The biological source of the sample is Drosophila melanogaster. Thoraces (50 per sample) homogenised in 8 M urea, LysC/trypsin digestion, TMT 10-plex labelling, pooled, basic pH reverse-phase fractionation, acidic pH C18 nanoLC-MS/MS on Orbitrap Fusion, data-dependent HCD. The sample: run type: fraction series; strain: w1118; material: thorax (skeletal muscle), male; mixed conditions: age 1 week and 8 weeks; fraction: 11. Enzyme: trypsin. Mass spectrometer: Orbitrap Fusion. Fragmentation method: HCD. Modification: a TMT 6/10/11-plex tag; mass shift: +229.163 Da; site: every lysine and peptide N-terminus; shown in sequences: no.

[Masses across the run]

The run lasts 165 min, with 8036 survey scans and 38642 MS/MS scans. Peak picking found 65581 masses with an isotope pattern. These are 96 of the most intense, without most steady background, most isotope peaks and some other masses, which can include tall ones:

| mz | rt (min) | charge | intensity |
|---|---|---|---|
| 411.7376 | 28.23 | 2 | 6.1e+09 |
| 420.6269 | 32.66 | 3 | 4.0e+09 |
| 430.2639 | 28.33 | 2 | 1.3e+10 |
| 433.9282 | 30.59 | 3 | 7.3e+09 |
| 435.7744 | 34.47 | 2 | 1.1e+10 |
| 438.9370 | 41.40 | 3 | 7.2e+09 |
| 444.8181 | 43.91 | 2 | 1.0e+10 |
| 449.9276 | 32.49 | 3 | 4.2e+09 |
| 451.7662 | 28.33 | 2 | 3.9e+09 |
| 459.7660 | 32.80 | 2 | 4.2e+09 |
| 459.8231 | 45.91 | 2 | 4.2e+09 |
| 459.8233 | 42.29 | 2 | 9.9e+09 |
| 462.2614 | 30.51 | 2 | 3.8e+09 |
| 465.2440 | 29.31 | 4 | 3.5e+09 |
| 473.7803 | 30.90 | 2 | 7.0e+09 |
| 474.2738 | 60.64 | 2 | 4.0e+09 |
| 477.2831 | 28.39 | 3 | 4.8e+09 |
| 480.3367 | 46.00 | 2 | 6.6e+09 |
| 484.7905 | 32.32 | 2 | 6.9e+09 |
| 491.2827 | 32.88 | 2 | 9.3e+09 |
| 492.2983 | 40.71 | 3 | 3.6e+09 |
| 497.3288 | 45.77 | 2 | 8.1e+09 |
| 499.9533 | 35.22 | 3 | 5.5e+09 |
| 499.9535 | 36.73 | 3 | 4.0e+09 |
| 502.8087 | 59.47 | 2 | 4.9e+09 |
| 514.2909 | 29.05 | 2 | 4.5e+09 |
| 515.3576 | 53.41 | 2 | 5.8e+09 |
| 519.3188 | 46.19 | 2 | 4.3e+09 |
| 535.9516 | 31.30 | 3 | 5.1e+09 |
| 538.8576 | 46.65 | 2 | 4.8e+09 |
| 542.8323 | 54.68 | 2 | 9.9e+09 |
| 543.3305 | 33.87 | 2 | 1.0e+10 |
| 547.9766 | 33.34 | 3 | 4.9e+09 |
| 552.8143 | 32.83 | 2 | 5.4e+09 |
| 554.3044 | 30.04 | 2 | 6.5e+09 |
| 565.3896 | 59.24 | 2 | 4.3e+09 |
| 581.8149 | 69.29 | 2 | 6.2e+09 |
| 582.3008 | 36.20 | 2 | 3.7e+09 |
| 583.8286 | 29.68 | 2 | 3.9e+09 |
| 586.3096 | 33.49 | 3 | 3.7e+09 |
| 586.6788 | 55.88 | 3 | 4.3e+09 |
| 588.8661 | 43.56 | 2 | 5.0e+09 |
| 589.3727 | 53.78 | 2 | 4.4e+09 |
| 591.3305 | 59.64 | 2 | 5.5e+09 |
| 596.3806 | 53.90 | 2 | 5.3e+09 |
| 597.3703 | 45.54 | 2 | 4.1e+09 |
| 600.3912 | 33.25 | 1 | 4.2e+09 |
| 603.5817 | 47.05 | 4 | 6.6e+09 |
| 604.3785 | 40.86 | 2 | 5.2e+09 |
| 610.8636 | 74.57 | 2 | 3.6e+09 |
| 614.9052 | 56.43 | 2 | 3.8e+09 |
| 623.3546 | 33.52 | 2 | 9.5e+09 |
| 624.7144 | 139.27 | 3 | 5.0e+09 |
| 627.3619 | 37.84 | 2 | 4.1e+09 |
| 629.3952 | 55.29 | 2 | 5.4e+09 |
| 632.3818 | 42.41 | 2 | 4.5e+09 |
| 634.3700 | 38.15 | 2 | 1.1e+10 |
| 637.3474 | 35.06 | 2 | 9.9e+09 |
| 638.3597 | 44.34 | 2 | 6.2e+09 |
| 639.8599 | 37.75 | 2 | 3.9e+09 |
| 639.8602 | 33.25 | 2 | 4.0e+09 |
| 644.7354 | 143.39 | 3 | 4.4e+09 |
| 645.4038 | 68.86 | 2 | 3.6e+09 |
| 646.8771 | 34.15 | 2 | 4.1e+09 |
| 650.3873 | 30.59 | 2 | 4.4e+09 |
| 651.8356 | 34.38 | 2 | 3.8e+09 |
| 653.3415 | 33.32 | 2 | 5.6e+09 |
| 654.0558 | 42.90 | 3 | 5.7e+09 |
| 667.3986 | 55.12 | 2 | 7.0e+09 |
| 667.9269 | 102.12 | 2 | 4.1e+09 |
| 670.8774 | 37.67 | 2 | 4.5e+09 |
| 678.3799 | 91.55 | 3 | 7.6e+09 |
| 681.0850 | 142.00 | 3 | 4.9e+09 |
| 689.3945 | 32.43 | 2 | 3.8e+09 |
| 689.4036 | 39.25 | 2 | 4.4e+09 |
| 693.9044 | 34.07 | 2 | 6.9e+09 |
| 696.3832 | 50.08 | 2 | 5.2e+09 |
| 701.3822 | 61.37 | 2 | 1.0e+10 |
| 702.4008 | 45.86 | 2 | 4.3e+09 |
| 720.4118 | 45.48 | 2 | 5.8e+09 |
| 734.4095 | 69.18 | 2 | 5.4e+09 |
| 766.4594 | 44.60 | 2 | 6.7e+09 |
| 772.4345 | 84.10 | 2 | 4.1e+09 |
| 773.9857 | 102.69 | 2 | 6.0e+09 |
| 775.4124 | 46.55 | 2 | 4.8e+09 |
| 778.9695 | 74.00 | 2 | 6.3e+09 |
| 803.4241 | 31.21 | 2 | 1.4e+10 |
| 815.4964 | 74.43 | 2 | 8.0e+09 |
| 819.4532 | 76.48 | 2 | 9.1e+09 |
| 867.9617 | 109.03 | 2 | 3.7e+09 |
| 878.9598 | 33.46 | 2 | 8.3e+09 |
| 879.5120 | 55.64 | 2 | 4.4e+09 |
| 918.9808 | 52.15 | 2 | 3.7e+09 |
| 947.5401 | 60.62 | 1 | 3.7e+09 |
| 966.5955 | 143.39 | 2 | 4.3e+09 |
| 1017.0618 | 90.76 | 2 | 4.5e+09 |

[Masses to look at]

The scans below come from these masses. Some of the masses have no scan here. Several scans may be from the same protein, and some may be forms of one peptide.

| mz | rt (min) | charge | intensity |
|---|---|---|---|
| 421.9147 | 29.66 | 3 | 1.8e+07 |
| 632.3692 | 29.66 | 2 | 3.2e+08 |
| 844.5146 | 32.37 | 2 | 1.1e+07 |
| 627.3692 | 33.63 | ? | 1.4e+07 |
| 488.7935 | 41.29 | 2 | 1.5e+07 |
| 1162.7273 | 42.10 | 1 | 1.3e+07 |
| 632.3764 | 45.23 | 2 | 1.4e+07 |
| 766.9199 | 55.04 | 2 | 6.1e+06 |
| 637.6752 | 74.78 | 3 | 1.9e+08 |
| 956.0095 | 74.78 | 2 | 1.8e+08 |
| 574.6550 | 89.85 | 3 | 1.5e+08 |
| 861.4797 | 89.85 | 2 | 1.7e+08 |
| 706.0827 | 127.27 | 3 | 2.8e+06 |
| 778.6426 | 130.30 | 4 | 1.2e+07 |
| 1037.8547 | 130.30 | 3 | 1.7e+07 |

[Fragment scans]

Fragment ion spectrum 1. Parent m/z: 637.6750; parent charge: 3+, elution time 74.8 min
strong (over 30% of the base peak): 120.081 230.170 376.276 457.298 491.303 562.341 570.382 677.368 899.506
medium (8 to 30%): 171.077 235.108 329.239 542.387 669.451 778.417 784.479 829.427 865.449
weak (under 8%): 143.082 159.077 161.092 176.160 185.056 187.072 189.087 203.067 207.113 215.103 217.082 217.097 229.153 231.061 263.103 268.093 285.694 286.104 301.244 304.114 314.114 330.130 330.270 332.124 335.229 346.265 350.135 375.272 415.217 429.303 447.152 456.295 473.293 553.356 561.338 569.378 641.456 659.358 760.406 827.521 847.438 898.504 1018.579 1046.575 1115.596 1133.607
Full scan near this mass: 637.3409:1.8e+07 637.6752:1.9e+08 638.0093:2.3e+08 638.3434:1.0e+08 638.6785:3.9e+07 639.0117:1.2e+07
Interpreted peaks: y1 = 376.276, y2 = 491.303, y3 = 562.341, y4 = 677.368, y5 = 778.417, y6 = 865.449, b1 = 329.239, b2 = 457.298, b3 = 570.382, b4 = 669.451, b5 = 784.479, b6 = 899.506, b7 = 1046.575, b8 = 1133.607, y2-H2O = 473.293, y4-H2O = 659.358, y5-H2O = 760.406, y6-H2O = 847.438, b3-NH3 = 553.356, b8-H2O = 1115.596, a1 = 301.244, a2 = 429.303, a3 = 542.387, a4 = 641.456, a7 = 1018.579, int DA-CO = 159.077, int ST-CO = 161.092, int ST-H2O = 171.077, int DA = 187.072, int ST = 189.087, int DD-CO = 203.067, int FS-CO = 207.113, int VD = 215.103, int TD = 217.082, int FS-H2O = 217.097, int DD = 231.061, int FS = 235.108, int DF = 263.103, int STD-H2O = 286.104, int STD = 304.114, int VDD = 330.130, int DFS-H2O = 332.124, int DFS = 350.135, imm(F) = 120.081, tag ion = 230.170
Possible sequences:
1. VQIVDDFSTDADK (secure)

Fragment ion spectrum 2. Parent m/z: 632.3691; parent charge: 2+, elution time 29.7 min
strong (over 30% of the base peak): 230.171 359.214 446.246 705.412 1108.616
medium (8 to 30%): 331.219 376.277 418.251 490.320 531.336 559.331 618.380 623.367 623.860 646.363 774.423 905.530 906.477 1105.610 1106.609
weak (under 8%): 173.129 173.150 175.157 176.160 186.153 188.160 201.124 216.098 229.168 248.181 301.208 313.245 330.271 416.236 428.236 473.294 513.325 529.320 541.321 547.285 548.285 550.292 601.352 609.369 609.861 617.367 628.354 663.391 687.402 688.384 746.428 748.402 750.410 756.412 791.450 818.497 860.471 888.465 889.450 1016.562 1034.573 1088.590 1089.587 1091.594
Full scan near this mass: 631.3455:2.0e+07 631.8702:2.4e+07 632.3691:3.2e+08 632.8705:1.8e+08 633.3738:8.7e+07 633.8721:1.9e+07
Interpreted peaks: y1 = 376.277, y2 = 490.320, y3 = 618.380, y4 = 705.412, y5 = 818.497, y6 = 905.530, b1 = 359.214, b2 = 446.246, b3 = 559.331, b4 = 646.363, b5 = 774.423, b6 = 888.465, y2-NH3 = 473.294, y3-NH3 = 601.352, y4-H2O = 687.402, y4-NH3 = 688.384, b2-H2O = 428.236, b3-H2O = 541.321, b4-H2O = 628.354, b5-H2O = 756.412, a1 = 331.219, a2 = 418.251, a3 = 531.336, a5 = 746.428, a6 = 860.471, parent-H2O²⁺ = 623.367, parent-NH3²⁺ = 623.860, int SI-CO = 173.129, int SI = 201.124, int SQ = 216.098, tag ion = 230.171
Possible sequences:
1. ESISQNK (secure)

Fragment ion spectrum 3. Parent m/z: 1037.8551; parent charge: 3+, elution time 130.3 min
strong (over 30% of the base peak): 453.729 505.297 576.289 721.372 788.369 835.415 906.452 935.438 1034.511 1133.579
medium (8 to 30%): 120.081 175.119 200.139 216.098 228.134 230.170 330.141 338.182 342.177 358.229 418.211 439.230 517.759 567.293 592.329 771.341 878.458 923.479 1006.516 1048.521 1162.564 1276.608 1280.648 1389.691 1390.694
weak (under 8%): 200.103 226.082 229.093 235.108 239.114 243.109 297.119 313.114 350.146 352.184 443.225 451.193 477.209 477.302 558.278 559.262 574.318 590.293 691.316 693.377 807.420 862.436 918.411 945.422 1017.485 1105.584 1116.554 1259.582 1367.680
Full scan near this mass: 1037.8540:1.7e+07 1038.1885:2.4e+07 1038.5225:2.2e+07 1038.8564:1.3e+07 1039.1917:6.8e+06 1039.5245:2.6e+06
Interpreted peaks: y1 = 175.119, y2 = 338.182, y3 = 439.230, y4 = 576.289, y5 = 691.316, y6 = 788.369, y7 = 935.438, y8 = 1048.521, y9 = 1162.564, y10 = 1276.608, y11 = 1389.691, b2 = 358.229, b3 = 505.297, b4 = 592.329, b5 = 721.372, b6 = 835.415, b7 = 906.452, b8 = 1034.511, b9 = 1133.579, b10 = 1280.648, b11 = 1367.680, y4-H2O = 558.278, y4-NH3 = 559.262, y6-NH3 = 771.341, y7-NH3 = 918.411, y10-NH3 = 1259.582, b4-H2O = 574.318, b8-NH3 = 1017.485, b9-NH3 = 1116.554, a3 = 477.302, a5 = 693.377, a6 = 807.420, a7 = 878.458, a8 = 1006.516, a9 = 1105.584, int AQ = 200.103, int QV-CO = 200.139, int SQ = 216.098, int QV = 228.134, int NN = 229.093, int FS = 235.108, int HT = 239.114, int QN = 243.109, int SQN = 330.141, int LNN = 342.177, int PDH = 350.146, int SQNL = 443.225, int PDHT = 451.193, int FSQN = 477.209, imm(F) = 120.081, tag ion = 230.170, y11 isotope = 1390.694
Possible sequences:
1. GAFSENAQVFSQNLLNNIFPDHTYR (secure)

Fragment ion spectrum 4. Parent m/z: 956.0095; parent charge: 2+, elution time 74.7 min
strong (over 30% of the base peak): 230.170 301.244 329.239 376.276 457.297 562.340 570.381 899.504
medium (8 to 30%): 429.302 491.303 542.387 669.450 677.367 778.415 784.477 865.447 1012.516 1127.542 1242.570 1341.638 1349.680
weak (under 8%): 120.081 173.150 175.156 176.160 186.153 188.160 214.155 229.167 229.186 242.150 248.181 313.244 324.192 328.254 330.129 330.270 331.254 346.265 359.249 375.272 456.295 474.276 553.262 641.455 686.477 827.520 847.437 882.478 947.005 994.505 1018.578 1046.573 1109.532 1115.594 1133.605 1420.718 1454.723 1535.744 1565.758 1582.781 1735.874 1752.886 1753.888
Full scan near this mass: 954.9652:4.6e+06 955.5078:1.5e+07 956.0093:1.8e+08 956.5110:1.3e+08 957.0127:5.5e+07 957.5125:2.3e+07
The same neutral mass as scan 1, at another charge and at about the same time. Recurring here: scan 1's b7, b8, y1, y2, y3, y4, y5 and y6.
Interpreted peaks: y1 = 376.276, y2 = 491.303, y3 = 562.340, y4 = 677.367, y5 = 778.415, y6 = 865.447, y7 = 1012.516, y8 = 1127.542, y9 = 1242.570, y10 = 1341.638, y11 = 1454.723, y12 = 1582.781, b1 = 329.239, b2 = 457.297, b3 = 570.381, b4 = 669.450, b5 = 784.477, b6 = 899.504, b7 = 1046.573, b8 = 1133.605, b10 = 1349.680, b11 = 1420.718, b12 = 1535.744, y1-NH3 = 359.249, y2-NH3 = 474.276, y6-H2O = 847.437, y7-H2O = 994.505, y8-H2O = 1109.532, y12-NH3 = 1565.758, b6-NH3 = 882.478, b8-H2O = 1115.594, a1 = 301.244, a2 = 429.302, a3 = 542.387, a4 = 641.455, a7 = 1018.578, parent-H2O²⁺ = 947.005, int QI-CO = 214.155, int QI = 242.150, int VDD = 330.129, imm(F) = 120.081, tag ion = 230.170
Possible sequences:
1. VQIVDDFSTDADK (secure)

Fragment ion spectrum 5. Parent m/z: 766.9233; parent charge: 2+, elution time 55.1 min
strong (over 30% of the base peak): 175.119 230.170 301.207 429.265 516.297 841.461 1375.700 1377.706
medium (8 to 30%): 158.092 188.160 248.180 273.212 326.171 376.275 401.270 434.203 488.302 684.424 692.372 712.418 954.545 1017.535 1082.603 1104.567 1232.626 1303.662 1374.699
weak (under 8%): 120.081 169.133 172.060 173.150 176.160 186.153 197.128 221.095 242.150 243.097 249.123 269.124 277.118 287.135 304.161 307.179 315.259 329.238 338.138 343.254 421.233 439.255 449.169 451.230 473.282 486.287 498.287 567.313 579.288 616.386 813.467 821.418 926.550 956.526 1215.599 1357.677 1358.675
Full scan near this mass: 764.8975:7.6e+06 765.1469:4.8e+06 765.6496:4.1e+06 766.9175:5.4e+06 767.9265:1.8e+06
Interpreted peaks: y1 = 175.119, y2 = 304.161, y3 = 451.230, y4 = 579.288, y5 = 692.372, y6 = 821.418, y8 = 1017.535, y9 = 1104.567, y10 = 1232.626, b1 = 301.207, b2 = 429.265, b3 = 516.297, b5 = 712.418, b6 = 841.461, b7 = 954.545, b8 = 1082.603, y1-NH3 = 158.092, y2-NH3 = 287.135, y3-NH3 = 434.203, y10-NH3 = 1215.599, b3-H2O = 498.287, a1 = 273.212, a2 = 401.270, a3 = 488.302, a5 = 684.424, a6 = 813.467, a7 = 926.550, int PV-CO = 169.133, int PV = 197.128, int LQ = 242.150, int FE-CO = 249.123, int FE = 277.118, int PVE = 326.171, int PVEL = 439.255, int PVELQ = 567.313, imm(F) = 120.081, tag ion = 230.170
Possible sequences:
1. AQSPVELQFER (probable)

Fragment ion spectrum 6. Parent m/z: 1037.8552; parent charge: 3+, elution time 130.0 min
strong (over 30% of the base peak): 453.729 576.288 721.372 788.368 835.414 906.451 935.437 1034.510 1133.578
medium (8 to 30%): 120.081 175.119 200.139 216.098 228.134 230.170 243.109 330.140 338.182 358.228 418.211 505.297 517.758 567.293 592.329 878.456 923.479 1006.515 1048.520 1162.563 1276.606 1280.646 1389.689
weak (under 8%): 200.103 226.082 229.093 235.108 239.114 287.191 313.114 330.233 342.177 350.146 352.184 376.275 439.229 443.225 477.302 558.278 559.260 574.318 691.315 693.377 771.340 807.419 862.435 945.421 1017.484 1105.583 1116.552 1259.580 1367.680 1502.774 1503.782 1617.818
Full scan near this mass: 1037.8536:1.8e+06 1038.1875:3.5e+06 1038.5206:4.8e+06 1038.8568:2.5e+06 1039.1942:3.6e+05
Same precursor as scan 3 and at about the same time. The peaks in common include scan 3's y4, y5, y6, y7, y8, y9, y10 and y11.
Interpreted peaks: y1 = 175.119, y2 = 338.182, y3 = 439.229, y4 = 576.288, y5 = 691.315, y6 = 788.368, y7 = 935.437, y8 = 1048.520, y9 = 1162.563, y10 = 1276.606, y11 = 1389.689, y12 = 1502.774, b1 = 287.191, b2 = 358.228, b3 = 505.297, b4 = 592.329, b5 = 721.372, b6 = 835.414, b7 = 906.451, b8 = 1034.510, b9 = 1133.578, b10 = 1280.646, b11 = 1367.680, y4-H2O = 558.278, y4-NH3 = 559.260, y6-NH3 = 771.340, y10-NH3 = 1259.580, b4-H2O = 574.318, b8-NH3 = 1017.484, b9-NH3 = 1116.552, a2 = 330.233, a3 = 477.302, a5 = 693.377, a6 = 807.419, a7 = 878.456, a8 = 1006.515, a9 = 1105.583, int AQ = 200.103, int QV-CO = 200.139, int SQ = 216.098, int QV = 228.134, int NN = 229.093, int FS = 235.108, int HT = 239.114, int QN = 243.109, int SQN = 330.140, int LNN = 342.177, int PDH = 350.146, int SQNL = 443.225, imm(F) = 120.081, tag ion = 230.170, y12 isotope = 1503.782
Possible sequences:
1. GAFSENAQVFSQNLLNNIFPDHTYR (secure)

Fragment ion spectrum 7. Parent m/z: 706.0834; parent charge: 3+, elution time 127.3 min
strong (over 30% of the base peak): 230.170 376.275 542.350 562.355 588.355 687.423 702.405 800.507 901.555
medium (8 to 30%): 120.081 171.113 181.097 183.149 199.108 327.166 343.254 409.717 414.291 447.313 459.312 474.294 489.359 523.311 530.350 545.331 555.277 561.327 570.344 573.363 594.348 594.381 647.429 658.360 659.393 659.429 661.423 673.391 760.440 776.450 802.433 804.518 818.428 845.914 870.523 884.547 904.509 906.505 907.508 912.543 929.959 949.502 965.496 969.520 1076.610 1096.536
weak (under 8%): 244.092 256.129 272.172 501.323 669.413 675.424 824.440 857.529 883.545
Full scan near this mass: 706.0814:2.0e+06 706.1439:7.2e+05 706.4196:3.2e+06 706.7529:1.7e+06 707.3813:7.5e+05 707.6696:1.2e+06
Interpreted peaks: y1 = 376.275, y2 = 447.313, y3 = 594.381, y5 = 804.518, b1 = 343.254, b2 = 414.291, b3 = 542.350, b7 = 969.520, y10-H2O²⁺ = 673.391, imm(F) = 120.081, tag ion = 230.170
Possible sequences:
1. LAQPNDTLVMPLFAK (favoured)

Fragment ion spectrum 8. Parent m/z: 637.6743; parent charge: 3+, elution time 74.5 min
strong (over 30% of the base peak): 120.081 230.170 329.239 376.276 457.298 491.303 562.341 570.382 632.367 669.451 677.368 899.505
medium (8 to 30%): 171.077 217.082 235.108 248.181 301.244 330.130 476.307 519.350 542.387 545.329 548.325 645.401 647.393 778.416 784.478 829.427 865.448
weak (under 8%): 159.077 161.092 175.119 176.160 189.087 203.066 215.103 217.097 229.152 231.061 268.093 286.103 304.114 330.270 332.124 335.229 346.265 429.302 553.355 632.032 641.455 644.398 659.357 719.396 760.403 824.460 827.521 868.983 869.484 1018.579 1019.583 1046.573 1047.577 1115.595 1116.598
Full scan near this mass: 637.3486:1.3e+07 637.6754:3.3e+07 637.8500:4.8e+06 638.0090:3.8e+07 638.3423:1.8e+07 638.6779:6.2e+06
Same precursor as scan 1 and at about the same time. Shared peaks include scan 1's b6, b7, y1, y2, y3, y4, y5 and y6.
Interpreted peaks: y1 = 376.276, y2 = 491.303, y3 = 562.341, y4 = 677.368, y5 = 778.416, y6 = 865.448, b1 = 329.239, b2 = 457.298, b3 = 570.382, b4 = 669.451, b5 = 784.478, b6 = 899.505, b7 = 1046.573, y4-H2O = 659.357, y5-H2O = 760.403, b3-NH3 = 553.355, b8-H2O = 1115.595, a1 = 301.244, a2 = 429.302, a3 = 542.387, a4 = 641.455, a7 = 1018.579, int ST-CO = 161.092, int ST-H2O = 171.077, int ST = 189.087, int DD-CO = 203.066, int VD = 215.103, int TD = 217.082, int FS-H2O = 217.097, int DD = 231.061, int FS = 235.108, int STD-H2O = 286.103, int STD = 304.114, int VDD = 330.130, imm(F) = 120.081, tag ion = 230.170, a7 isotope = 1019.583, b7 isotope = 1047.577, b8-H2O isotope = 1116.598
Possible sequences:
1. VQIVDDFSTDADK (secure)

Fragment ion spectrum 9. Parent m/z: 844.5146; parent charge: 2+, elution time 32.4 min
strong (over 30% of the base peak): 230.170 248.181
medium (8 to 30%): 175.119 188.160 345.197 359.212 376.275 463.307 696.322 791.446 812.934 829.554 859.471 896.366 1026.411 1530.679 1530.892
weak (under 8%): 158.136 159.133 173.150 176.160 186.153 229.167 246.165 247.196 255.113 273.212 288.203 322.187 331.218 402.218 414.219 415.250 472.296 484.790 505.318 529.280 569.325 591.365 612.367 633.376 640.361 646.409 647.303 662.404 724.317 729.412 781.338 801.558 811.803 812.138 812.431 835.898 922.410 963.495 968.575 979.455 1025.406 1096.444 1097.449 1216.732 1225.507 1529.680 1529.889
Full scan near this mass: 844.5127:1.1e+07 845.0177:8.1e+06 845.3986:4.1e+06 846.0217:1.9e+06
Interpreted peaks: y1 = 376.275, y2 = 505.318, y3 = 633.376, y5 = 859.471, y6 = 1216.732, b1 = 359.212, b2 = 472.296, b3 = 829.554, a1 = 331.218, a3 = 801.558, tag ion = 230.170
Possible sequences:
1. EIKPEQEK (secure)

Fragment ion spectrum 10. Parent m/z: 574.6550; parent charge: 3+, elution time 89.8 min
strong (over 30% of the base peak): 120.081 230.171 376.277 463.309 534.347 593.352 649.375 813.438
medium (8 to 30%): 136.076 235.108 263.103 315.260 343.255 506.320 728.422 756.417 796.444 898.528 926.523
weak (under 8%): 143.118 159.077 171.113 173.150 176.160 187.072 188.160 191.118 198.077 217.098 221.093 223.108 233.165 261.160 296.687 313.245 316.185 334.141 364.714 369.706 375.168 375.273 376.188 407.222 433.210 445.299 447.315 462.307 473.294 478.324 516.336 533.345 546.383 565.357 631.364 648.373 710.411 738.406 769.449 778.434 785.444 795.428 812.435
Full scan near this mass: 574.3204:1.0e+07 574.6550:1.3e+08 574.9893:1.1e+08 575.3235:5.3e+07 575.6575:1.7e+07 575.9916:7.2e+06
Interpreted peaks: y1 = 376.277, y2 = 463.309, y3 = 534.347, y4 = 649.375, y5 = 796.444, b1 = 343.255, b2 = 506.320, b3 = 593.352, b4 = 756.417, b5 = 813.438, b6 = 926.523, y2-H2O = 445.299, y3-H2O = 516.336, y4-H2O = 631.364, y4-H2O²⁺ = 316.185, y5-H2O = 778.434, b4-H2O = 738.406, b5-H2O = 795.428, a1 = 315.260, a2 = 478.324, a3 = 565.357, a4 = 728.422, a5 = 785.444, a6 = 898.528, int GL-CO = 143.118, int AS = 159.077, int GL = 171.113, int DA = 187.072, int YG = 221.093, int LF-CO = 233.165, int FD-CO = 235.108, int LF = 261.160, int FD = 263.103, int FDA = 334.141, int LFD = 376.188, int GLFD = 433.210, imm(F) = 120.081, imm(Y) = 136.076, tag ion = 230.171
Possible sequences:
1. IYSYGLFDASK (secure)

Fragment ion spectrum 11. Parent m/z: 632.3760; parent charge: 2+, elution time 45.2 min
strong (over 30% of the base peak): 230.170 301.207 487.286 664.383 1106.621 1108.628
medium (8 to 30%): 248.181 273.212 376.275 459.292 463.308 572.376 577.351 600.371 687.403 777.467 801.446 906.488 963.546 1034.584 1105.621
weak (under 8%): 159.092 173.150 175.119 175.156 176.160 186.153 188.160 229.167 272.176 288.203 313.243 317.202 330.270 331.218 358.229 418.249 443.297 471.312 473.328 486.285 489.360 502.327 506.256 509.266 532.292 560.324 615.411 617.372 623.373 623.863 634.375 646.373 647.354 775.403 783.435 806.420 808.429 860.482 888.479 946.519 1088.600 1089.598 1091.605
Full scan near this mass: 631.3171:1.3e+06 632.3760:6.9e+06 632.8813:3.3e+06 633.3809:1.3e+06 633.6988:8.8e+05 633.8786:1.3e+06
Interpreted peaks: y1 = 376.275, y2 = 463.308, y3 = 577.351, y4 = 664.383, y5 = 777.467, y6 = 963.546, b1 = 301.207, b2 = 487.286, b3 = 600.371, b4 = 687.403, b5 = 801.446, b6 = 888.479, y3-NH3 = 560.324, y4-H2O = 646.373, y4-NH3 = 647.354, y6-NH3 = 946.519, b5-H2O = 783.435, a1 = 273.212, a2 = 459.292, a3 = 572.376, a6 = 860.482, parent-H2O²⁺ = 623.373, parent-NH3²⁺ = 623.863, imm(W) = 159.092, tag ion = 230.170
Possible sequences:
1. AWISNSK (secure)

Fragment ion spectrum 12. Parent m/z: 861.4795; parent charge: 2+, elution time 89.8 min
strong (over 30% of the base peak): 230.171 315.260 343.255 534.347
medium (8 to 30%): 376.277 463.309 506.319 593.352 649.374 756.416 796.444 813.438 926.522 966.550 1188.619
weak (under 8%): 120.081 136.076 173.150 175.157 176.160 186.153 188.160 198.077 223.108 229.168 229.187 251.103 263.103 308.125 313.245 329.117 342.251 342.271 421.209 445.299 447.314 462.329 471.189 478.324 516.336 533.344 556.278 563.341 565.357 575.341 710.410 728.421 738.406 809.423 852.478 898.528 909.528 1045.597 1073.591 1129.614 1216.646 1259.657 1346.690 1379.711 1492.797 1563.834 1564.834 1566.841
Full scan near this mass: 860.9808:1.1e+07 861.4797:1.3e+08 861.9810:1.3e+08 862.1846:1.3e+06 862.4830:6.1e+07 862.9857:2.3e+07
Same neutral mass as scan 10, at another charge and at about the same time. The peaks in common include that scan's b4, b5, b6, y1, y2, y3, y4 and y5.
Interpreted peaks: y1 = 376.277, y2 = 463.309, y3 = 534.347, y4 = 649.374, y5 = 796.444, y6 = 909.528, y7 = 966.550, y8 = 1129.614, y9 = 1216.646, y10 = 1379.711, b1 = 343.255, b2 = 506.319, b3 = 593.352, b4 = 756.416, b5 = 813.438, b6 = 926.522, b7 = 1073.591, b8 = 1188.619, b9 = 1259.657, b10 = 1346.690, y2-H2O = 445.299, y3-H2O = 516.336, b3-H2O = 575.341, b4-H2O = 738.406, a1 = 315.260, a2 = 478.324, a3 = 565.357, a4 = 728.421, a6 = 898.528, a7 = 1045.597, parent-H2O²⁺ = 852.478, int YS-CO = 223.108, int YS = 251.103, int FD = 263.103, int SYG = 308.125, int SYGL = 421.209, int YSYG = 471.189, imm(F) = 120.081, imm(Y) = 136.076, tag ion = 230.171
Possible sequences:
1. IYSYGLFDASK (secure)

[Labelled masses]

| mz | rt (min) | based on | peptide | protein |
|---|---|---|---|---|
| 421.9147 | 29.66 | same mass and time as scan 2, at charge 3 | ESISQNK | CG3107 |
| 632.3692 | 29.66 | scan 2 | ESISQNK | CG3107 |
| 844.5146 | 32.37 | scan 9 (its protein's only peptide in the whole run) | EIKPEQEK | scb (rests on one peptide) |
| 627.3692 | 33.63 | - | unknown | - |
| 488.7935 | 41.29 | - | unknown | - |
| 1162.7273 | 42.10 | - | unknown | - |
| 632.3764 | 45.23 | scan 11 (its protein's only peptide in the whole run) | AWISNSK | Short-chain specific acyl-CoA dehydrogenase, mitochondrial (Q9VGC2) (rests on one peptide) |
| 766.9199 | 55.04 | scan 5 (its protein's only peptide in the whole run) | AQSPVELQFER | Svil (rests on one peptide) |
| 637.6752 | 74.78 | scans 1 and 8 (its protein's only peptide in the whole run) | VQIVDDFSTDADK | Gel (rests on one peptide) |
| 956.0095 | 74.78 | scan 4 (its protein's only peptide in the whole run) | VQIVDDFSTDADK | Gel (rests on one peptide) |
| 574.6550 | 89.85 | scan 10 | IYSYGLFDASK | CG3107 |
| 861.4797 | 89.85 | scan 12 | IYSYGLFDASK | CG3107 |
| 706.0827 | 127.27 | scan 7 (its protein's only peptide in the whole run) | LAQPNDTLVMPLFAK (uncertain) | cmtr2, if the peptide is right (rests on one peptide) |
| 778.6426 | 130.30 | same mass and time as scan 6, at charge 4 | GAFSENAQVFSQNLLNNIFPDHTYR | CG3107 |
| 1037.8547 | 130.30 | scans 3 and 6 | GAFSENAQVFSQNLLNNIFPDHTYR | CG3107 |

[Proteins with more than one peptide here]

- Scans 2, 3, 6, 10 and 12: 3 peptides of Presequence protease, mitochondrial (CG3107, Q9V9E3). These scans cover residues 232-256, 289-299 and 501-507 of its 1034 residues.